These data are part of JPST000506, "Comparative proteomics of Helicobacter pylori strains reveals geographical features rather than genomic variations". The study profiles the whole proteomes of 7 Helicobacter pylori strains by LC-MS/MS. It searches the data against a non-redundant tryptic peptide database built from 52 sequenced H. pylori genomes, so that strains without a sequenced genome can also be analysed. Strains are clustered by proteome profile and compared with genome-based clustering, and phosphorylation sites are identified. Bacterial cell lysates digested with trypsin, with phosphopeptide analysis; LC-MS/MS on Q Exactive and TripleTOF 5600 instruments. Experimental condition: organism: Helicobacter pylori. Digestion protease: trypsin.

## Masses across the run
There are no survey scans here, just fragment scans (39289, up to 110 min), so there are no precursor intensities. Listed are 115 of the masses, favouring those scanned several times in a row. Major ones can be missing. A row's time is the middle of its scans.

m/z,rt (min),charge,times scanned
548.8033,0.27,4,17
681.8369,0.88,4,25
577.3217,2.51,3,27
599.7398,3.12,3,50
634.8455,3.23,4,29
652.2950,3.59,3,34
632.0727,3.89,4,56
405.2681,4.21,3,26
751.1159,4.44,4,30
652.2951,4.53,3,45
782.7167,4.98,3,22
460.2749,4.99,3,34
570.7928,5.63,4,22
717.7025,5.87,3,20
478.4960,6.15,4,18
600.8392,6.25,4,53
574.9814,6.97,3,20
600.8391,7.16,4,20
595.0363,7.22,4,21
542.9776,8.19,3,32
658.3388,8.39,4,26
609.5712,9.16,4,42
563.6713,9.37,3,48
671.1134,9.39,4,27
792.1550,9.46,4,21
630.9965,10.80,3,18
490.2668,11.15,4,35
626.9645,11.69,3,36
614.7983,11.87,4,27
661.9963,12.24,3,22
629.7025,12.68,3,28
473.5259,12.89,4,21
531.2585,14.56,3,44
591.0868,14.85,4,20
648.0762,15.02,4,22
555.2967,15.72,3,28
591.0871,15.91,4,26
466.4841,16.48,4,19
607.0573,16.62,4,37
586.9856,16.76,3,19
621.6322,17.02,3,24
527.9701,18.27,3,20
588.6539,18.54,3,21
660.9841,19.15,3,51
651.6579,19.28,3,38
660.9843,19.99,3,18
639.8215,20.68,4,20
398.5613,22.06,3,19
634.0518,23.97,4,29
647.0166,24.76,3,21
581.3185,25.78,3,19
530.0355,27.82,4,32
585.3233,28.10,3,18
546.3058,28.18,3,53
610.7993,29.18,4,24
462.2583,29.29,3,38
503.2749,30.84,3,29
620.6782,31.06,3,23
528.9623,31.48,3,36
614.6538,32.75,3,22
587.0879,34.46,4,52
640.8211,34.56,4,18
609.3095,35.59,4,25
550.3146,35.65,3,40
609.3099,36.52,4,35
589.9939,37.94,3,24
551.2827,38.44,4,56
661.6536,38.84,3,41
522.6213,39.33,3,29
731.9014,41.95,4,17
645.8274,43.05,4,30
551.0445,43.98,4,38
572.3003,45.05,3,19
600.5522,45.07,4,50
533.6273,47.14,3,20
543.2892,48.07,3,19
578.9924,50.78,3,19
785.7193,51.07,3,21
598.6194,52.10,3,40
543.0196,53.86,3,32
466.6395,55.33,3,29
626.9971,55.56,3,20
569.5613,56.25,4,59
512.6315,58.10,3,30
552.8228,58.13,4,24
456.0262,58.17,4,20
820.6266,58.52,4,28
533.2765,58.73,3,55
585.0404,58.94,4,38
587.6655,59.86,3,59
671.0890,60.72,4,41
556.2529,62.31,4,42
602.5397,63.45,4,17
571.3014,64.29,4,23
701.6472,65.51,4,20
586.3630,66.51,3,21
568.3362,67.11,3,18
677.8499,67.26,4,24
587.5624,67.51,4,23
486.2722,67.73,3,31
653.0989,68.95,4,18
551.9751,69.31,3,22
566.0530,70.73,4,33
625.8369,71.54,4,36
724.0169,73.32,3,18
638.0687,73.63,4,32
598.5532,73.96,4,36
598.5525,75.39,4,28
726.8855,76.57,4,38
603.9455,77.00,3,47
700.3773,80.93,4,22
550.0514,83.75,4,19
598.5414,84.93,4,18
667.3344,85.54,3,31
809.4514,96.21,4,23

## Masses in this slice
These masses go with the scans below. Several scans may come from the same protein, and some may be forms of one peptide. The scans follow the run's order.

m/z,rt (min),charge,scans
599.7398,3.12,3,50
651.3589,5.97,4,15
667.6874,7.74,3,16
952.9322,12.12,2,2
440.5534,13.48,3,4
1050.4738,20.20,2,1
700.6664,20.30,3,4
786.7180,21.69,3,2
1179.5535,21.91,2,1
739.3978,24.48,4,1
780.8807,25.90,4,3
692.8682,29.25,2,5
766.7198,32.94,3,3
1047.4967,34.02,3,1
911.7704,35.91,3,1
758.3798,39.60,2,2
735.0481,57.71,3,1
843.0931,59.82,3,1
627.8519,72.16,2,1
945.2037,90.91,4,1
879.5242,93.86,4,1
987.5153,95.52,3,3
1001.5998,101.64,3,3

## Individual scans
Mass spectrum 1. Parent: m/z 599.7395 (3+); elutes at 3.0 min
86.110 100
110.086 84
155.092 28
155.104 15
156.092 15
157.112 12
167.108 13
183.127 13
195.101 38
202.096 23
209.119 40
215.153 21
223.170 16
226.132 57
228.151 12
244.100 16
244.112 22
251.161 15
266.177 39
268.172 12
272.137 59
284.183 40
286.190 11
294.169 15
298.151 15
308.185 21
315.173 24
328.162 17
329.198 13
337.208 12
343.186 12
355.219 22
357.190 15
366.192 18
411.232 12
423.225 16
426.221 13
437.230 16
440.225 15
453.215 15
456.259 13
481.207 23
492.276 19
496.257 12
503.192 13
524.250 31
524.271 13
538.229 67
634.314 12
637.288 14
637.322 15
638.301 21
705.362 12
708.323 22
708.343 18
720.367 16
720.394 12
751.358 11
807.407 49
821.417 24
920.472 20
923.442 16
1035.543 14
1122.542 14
Putative peptide: unidentified

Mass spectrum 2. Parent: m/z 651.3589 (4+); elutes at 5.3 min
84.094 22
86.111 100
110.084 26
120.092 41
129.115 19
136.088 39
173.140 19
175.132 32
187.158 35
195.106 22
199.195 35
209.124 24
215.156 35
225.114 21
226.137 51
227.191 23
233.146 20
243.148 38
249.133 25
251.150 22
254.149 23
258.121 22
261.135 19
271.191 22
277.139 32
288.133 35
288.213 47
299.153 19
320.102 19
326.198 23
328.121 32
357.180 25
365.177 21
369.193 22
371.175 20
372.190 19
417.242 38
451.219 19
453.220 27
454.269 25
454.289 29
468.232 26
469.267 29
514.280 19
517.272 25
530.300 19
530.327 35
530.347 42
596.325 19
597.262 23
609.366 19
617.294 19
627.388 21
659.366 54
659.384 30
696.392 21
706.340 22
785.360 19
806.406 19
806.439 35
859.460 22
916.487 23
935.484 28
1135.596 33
Putative peptide: LLLTGELPKNQEESLEFELELR isolated at M+2 (medium); else LLLTGELPKN[Deamidated]QEESLEFELELR isolated at M+1 (very low)
Protein: a variant or close relative of Citrate synthase (gltA, Q9ZN37)
Fragment ions (top candidate):
129.115: imm(R)
136.088: y2-NH3^2+
209.124: y3^2+
417.242: y3
468.232: y7^2+
530.327: y4
609.366: b6-H2O
627.388: b6
659.366: y5
806.439: y6
935.484: y7
1135.596: y9

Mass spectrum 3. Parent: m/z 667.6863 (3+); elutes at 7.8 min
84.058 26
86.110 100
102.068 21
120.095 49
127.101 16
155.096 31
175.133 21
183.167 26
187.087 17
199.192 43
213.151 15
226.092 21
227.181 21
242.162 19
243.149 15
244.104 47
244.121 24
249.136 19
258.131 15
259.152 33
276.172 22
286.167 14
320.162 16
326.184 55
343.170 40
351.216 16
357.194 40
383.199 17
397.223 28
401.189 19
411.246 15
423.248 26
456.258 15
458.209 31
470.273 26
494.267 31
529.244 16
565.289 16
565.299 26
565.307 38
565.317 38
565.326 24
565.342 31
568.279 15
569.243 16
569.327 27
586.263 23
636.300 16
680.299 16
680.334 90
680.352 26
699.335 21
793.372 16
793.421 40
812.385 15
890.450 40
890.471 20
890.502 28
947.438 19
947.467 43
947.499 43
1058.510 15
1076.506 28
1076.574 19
Putative peptide: none found

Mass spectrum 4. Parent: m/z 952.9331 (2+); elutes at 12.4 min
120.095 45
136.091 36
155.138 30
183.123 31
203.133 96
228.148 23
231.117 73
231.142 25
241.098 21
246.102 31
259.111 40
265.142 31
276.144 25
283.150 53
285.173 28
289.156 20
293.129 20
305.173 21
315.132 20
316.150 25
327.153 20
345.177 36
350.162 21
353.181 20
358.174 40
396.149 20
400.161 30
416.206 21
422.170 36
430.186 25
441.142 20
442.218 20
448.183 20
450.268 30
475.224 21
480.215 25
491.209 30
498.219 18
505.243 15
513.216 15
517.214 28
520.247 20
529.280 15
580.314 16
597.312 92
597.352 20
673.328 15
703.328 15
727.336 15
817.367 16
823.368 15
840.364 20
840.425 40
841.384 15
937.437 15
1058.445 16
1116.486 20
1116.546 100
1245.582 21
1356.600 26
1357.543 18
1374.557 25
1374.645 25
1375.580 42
Putative peptide: VMNSVEEYLNEFGAFR (fairly high)
Protein: PZ8b (BB406_05535, A0AAE5P049)
Fragment ions:
231.117: b2
305.173: y2-NH3
316.150: int. SVE
327.153: b3-H2O
448.183: int. NEFG
520.247: int. EYLN
597.312: y5
823.368: y7-NH3
840.425: y7
1116.546: y9
1245.582: y10
1356.600: y11-H2O
1374.645: y11

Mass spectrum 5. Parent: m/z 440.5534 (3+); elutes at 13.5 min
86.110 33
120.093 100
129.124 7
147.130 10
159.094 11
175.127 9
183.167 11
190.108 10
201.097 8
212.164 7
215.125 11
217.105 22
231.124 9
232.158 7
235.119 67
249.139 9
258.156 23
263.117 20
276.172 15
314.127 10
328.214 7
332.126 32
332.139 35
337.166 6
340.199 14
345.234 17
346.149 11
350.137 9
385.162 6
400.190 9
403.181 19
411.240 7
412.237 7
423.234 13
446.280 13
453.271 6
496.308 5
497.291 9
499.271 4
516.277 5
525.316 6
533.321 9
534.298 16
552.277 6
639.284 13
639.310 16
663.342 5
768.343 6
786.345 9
Putative peptide: DFSALFSEFEK (fairly high)
Protein: Putative peroxiredoxin bcp (bcp, P55979)
Fragment ions:
235.119: a2
258.156: y2-H2O
332.126: b3-H2O
350.137: b3
385.162: y6-NH3^2+
403.181: b4-H2O
423.234: y3
552.277: y4
639.310: y5
663.342: b6-H2O
768.343: b7
786.345: y6

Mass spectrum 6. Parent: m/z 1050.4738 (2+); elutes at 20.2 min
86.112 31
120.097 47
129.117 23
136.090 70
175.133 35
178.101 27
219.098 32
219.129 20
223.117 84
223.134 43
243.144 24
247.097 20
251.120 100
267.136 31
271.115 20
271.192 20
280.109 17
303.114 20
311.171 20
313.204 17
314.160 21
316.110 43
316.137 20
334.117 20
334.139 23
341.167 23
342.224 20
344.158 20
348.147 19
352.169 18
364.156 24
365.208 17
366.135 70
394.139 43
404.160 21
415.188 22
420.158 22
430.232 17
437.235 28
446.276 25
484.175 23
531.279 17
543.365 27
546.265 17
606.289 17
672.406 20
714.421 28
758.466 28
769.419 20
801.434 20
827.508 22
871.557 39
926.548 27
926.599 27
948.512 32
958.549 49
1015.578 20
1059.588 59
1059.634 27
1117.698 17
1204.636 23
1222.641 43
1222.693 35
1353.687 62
Putative peptide: SYDMSYMYTSLQAISAIR (fairly high)
Protein: ABC transporter permease (B0X41_08160, A0AB36KA61)
Fragment ions:
129.117: imm(R)
223.117: a2
342.224: y3-NH3
366.135: b3
446.276: y4
758.466: y7
871.557: y8
1059.634: y10
1222.693: y11

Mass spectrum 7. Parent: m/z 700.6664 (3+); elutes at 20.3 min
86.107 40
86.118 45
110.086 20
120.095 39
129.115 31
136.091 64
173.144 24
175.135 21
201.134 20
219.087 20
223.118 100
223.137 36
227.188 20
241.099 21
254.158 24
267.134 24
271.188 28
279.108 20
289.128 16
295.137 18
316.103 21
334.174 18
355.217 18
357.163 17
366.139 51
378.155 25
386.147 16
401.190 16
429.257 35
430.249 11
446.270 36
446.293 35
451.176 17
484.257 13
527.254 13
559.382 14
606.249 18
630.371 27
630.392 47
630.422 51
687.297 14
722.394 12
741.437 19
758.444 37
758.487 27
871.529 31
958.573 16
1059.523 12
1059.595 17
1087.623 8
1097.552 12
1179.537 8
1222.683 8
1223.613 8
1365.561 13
The same neutral mass as scan 6, at another charge and at about the same time. Recurring here: scan 6's b3, y4 and y11.
Putative peptide: SYDMSYMYTSLQAISAIR (fairly high)
Protein: ABC transporter permease (B0X41_08160, A0AB36KA61)
Fragment ions:
129.115: imm(R)
136.091: y2-NH3^2+
366.139: b3
429.257: y4-NH3
446.270: y4
630.392: y6
741.437: y7-NH3
758.444: y7
871.529: y8
958.573: y9
1059.595: y10
1222.683: y11

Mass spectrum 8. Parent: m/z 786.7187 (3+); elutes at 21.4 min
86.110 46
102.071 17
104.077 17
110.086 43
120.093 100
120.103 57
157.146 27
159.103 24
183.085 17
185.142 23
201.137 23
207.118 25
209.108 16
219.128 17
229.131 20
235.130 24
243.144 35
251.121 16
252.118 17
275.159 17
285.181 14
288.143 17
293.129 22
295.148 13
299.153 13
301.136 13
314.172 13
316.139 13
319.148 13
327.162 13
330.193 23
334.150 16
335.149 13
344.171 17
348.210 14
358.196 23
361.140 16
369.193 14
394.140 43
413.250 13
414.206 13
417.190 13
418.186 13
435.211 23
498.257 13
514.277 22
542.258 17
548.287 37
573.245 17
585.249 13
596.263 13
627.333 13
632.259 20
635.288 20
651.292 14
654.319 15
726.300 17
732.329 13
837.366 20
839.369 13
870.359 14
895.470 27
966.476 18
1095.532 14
Putative peptide: AIYESASDIEALEAFSLLC[Carbamidomethyl]QK (low); else AIYESASDLEALEAFSLLC[Carbamidomethyl]QK (low)
Protein: a variant or close relative of Tryptophan synthase beta chain (trpB, P56142)
Fragment ions (top candidate):
330.193: b3-H2O
417.190: y3-H2O
418.186: y3-NH3
435.211: y3
548.287: y4
635.288: b6
837.366: b8
895.470: y7
966.476: y8
1095.532: y9

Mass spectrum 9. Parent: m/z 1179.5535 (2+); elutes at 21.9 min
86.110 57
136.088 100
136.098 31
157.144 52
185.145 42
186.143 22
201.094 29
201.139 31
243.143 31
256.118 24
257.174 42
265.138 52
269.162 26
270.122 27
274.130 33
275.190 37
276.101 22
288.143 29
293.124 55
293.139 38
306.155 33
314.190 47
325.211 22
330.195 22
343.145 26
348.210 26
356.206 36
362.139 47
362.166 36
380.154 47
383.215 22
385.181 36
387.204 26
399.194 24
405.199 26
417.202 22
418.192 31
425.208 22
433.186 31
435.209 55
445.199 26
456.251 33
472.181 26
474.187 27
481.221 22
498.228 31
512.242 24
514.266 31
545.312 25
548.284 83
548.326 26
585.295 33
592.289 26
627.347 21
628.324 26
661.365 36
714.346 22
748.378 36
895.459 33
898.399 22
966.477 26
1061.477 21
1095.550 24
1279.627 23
Putative peptide: AIYESASDIEALEAFSLLC[Carbamidomethyl]QK (low); else AIYESASDLEALEAFSLLC[Carbamidomethyl]QK (low)
Protein: a variant or close relative of Tryptophan synthase beta chain (trpB, P56142)
Fragment ions (top candidate):
418.192: y3-NH3
435.209: y3
548.284: y4
661.365: y5
748.378: y6
895.459: y7
966.477: y8
1061.477: b10-H2O
1095.550: y9
1279.627: y11

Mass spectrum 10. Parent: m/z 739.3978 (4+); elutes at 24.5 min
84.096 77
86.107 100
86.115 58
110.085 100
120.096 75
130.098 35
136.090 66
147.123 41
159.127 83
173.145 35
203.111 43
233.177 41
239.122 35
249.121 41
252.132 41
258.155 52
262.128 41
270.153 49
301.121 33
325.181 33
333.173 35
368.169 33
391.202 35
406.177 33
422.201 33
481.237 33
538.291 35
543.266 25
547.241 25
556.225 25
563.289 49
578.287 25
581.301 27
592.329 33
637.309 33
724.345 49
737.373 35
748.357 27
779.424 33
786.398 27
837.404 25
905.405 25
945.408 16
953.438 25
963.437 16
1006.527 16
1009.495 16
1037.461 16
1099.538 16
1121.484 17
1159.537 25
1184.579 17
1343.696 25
Putative peptide: unidentified

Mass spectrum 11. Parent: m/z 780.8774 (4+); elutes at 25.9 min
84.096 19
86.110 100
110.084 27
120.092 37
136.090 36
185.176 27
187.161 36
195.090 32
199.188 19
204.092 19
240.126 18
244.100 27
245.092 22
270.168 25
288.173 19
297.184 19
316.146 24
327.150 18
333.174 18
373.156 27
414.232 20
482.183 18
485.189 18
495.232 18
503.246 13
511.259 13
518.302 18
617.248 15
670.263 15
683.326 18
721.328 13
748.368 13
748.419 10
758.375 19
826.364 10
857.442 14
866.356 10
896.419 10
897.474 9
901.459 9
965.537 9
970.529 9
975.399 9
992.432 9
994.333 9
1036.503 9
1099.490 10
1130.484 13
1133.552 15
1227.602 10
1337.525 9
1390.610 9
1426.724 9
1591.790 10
Putative peptide: no reliable match

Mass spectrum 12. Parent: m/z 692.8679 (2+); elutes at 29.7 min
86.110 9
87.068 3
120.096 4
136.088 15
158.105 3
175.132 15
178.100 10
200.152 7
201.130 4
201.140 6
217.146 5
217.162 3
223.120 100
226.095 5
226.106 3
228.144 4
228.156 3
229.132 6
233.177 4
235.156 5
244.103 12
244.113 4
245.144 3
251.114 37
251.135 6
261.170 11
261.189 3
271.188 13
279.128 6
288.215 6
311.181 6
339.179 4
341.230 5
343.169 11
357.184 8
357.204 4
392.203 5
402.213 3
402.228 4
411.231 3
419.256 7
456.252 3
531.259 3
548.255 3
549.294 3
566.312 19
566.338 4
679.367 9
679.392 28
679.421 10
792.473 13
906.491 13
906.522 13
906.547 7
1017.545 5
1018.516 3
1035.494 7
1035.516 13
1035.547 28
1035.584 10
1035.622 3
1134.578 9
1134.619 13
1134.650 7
Putative peptide: SYVENILFMLR (high)
Protein: Citrate synthase (gltA, Q9ZN37)
Fragment ions:
392.203: int. LFM
402.213: y3-NH3
419.256: y3
549.294: y4-NH3
566.312: y4
679.392: y5
792.473: y6
906.522: y7
1017.545: y8-H2O
1018.516: y8-NH3
1035.547: y8
1134.619: y9

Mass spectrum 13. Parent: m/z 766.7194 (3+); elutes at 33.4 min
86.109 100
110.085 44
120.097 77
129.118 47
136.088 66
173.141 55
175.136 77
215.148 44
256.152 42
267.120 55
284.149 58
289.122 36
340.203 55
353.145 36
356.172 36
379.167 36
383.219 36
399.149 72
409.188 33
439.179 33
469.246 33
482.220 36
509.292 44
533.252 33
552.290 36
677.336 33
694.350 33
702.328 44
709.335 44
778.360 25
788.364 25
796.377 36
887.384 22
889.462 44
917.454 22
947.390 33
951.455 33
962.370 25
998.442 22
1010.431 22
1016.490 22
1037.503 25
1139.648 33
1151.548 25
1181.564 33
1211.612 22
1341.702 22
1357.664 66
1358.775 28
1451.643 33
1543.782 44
Putative peptide: unassigned

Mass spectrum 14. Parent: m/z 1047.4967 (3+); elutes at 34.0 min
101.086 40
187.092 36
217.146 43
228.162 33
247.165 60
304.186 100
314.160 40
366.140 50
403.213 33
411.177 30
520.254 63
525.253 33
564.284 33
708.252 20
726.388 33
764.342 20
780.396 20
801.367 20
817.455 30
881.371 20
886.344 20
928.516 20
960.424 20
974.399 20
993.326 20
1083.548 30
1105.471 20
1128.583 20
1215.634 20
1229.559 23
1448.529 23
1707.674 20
Putative peptide: none found

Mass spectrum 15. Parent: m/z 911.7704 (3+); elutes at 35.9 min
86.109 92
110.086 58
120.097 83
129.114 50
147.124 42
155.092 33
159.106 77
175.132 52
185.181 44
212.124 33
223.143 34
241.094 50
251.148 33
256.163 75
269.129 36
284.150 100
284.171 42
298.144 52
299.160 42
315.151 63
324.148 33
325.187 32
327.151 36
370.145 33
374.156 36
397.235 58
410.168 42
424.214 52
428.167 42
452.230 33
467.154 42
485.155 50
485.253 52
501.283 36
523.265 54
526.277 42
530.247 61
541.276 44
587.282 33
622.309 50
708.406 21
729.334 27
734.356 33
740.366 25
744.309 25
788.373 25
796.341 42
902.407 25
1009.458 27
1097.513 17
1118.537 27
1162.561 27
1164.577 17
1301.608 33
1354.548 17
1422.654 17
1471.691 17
Putative peptide: no peptide assigned

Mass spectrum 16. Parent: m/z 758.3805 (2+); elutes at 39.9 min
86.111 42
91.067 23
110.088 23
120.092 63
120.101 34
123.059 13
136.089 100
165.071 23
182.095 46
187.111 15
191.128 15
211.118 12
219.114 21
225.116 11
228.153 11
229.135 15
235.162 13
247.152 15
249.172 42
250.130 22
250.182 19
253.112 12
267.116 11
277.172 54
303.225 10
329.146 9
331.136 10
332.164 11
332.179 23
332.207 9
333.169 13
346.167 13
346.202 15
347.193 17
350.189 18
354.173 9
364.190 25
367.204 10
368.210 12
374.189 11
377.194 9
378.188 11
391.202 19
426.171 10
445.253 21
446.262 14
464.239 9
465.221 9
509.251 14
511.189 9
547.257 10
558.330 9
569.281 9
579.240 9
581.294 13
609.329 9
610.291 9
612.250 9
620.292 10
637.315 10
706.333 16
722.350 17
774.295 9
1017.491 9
Putative peptide: unassigned

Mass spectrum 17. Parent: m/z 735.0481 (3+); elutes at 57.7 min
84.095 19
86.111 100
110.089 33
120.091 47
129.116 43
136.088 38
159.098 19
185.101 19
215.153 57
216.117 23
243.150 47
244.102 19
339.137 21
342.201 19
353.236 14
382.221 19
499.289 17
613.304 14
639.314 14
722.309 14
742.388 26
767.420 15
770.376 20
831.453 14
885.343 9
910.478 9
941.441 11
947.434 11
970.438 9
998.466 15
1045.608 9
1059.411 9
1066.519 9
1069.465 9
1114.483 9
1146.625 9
Putative peptide: no confident match

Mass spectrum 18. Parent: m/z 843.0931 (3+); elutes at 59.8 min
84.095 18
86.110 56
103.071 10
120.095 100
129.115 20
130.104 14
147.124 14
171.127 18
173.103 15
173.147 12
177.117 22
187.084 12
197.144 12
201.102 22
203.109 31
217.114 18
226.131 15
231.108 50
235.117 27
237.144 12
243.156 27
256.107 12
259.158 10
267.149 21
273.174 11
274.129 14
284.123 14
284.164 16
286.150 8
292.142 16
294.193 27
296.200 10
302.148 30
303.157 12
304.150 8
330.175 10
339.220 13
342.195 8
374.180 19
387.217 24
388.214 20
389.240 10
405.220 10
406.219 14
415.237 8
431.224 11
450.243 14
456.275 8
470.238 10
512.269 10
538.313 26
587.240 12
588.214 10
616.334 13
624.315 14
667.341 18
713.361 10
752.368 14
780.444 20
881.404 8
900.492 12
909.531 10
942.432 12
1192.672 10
Putative peptide: LGFSITEAVDGEDGLDKLEMLFK (fairly high)
Protein: Chemotaxis protein CheV3 (cheV3, O25154) (or a close relative)
Fragment ions:
294.193: y2
387.217: b4-H2O
405.220: b4
512.269: y8^2+
538.313: y4
667.341: y5
780.444: y6
900.492: b9-H2O

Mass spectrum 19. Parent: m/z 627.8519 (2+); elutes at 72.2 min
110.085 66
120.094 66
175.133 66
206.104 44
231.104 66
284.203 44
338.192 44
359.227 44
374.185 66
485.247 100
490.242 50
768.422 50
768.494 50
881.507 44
Putative peptide: [Gln->pyro-Glu]-QYVLGILFYR (fairly high)
Protein: site-specific DNA-methyltransferase (adenine-specific) (BIZ48_03595, A0A1Q9J9G4)
Fragment ions:
338.192: y2
374.185: b3
485.247: y3
768.422: y6
881.507: y7

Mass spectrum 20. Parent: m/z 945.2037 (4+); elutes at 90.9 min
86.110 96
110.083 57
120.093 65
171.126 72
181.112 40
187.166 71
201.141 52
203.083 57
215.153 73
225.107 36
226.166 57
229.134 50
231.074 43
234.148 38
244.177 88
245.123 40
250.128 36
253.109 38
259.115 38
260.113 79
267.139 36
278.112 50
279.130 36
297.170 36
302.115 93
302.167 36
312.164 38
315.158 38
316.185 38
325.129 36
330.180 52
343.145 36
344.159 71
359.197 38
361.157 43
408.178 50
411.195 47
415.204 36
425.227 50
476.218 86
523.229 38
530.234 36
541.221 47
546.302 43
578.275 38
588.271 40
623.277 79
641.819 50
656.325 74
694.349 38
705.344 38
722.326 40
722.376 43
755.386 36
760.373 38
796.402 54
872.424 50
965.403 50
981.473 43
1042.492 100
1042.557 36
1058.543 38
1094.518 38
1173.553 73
Putative peptide: SDGTPTYNFVVTIDDALMGITDVIRGDDHLSNTPK (low)
Protein: Glutamate--tRNA ligase 1 (gltX1, P96551), if the peptide is right
Fragment ions:
330.180: y6^2+
541.221: b6-H2O
796.402: y7
981.473: y27^3+
1173.553: y32^3+

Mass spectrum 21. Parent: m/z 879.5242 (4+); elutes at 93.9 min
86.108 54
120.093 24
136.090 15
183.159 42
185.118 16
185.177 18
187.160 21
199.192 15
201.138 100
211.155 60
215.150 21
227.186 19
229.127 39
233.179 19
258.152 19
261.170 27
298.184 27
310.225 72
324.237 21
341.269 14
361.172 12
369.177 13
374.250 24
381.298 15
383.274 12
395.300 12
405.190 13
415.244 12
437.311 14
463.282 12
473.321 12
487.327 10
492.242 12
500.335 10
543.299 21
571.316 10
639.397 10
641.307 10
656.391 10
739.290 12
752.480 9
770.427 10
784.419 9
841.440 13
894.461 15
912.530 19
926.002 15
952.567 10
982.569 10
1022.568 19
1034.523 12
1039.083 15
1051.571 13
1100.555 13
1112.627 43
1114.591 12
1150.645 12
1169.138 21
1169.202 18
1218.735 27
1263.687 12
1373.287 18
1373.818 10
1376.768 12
Putative peptide: DILTTLLPLVVLFLIFYFLIVRPQRQQQK (fairly high)
Protein: Sec translocon accessory complex subunit YajC (yajC, O26075)
Fragment ions:
229.127: b2
258.152: y2-NH3
374.250: int. LFL
437.311: int. LLPL
473.321: int. VLFL
487.327: int. LFLI
752.480: b7-H2O
912.530: y7
926.002: y14^2+
982.569: y15^2+
1039.083: y16^2+
1051.571: y8-NH3
1112.627: y17^2+
1150.645: y9-NH3
1169.202: y18^2+
1218.735: y19^2+
1263.687: y10-NH3
1373.287: y22^2+
1376.768: y11-NH3

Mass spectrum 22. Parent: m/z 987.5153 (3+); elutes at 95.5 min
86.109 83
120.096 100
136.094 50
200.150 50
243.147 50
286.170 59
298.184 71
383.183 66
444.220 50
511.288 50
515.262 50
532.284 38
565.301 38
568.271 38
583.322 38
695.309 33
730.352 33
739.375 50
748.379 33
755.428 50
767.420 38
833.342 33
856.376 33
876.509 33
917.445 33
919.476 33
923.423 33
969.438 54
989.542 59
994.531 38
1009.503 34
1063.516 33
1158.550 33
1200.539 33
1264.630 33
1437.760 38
Putative peptide: no reliable match

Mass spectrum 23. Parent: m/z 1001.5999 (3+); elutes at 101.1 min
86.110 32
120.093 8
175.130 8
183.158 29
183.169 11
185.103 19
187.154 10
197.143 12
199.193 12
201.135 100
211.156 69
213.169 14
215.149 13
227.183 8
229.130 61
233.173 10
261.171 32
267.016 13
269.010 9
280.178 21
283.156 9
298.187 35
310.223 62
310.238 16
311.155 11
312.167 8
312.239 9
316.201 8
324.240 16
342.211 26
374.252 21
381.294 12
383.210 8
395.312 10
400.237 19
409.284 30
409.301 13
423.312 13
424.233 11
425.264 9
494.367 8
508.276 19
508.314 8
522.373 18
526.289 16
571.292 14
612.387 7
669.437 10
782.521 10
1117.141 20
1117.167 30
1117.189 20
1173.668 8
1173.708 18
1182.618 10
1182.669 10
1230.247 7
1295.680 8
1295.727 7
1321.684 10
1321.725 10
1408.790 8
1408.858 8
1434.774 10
Putative peptide: DILTTLLPLVVLFLIFYFLIVRPQR (low)
Protein: Sec translocon accessory complex subunit YajC (yajC, O26075), if the peptide is right
Fragment ions:
342.211: b3
383.210: y3-NH3
400.237: y3
526.289: b5-H2O
1117.189: y18^2+
1173.708: y19^2+
1230.247: y20^2+
1321.725: y10-NH3
1434.774: y11-NH3

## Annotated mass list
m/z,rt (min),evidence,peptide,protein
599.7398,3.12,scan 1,unassigned,-
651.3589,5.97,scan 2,LLLTGELPKNQEESLEFELELR isolated at M+2 (uncertain),a variant or close relative of gltA
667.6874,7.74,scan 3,unassigned,-
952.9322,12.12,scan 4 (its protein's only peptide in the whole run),VMNSVEEYLNEFGAFR,PZ8b (A0AAE5P049) (rests on one peptide)
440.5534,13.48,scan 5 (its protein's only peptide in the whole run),DFSALFSEFEK,bcp (rests on one peptide)
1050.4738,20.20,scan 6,SYDMSYMYTSLQAISAIR,ABC transporter permease (A0AB36KA61)
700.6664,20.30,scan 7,SYDMSYMYTSLQAISAIR,ABC transporter permease (A0AB36KA61)
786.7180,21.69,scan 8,AIYESASDIEALEAFSLLC[Carbamidomethyl]QK (I or L uncertain),a variant or close relative of trpB
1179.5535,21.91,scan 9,AIYESASDIEALEAFSLLC[Carbamidomethyl]QK (I or L uncertain),a variant or close relative of trpB
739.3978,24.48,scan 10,unassigned,-
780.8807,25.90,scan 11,unassigned,-
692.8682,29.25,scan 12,SYVENILFMLR,gltA
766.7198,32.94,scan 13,unassigned,-
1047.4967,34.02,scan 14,unassigned,-
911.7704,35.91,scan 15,unassigned,-
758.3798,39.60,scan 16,unassigned,-
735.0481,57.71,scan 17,unassigned,-
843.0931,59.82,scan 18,LGFSITEAVDGEDGLDKLEMLFK,cheV3 (or a close relative)
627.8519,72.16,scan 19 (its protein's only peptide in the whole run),[Gln->pyro-Glu]-QYVLGILFYR,site-specific DNA-methyltransferase (adenine-specific) (A0A1Q9J9G4) (rests on one peptide)
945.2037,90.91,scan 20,SDGTPTYNFVVTIDDALMGITDVIRGDDHLSNTPK (uncertain),"gltX1, if the peptide is right"
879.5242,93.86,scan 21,DILTTLLPLVVLFLIFYFLIVRPQRQQQK,yajC
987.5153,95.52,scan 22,unassigned,-
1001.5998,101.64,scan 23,DILTTLLPLVVLFLIFYFLIVRPQR (uncertain),"yajC, if the peptide is right"

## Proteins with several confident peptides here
- Scans 2 and 12: 2 peptides of Citrate synthase (gltA, Q9ZN37) or of its close relatives.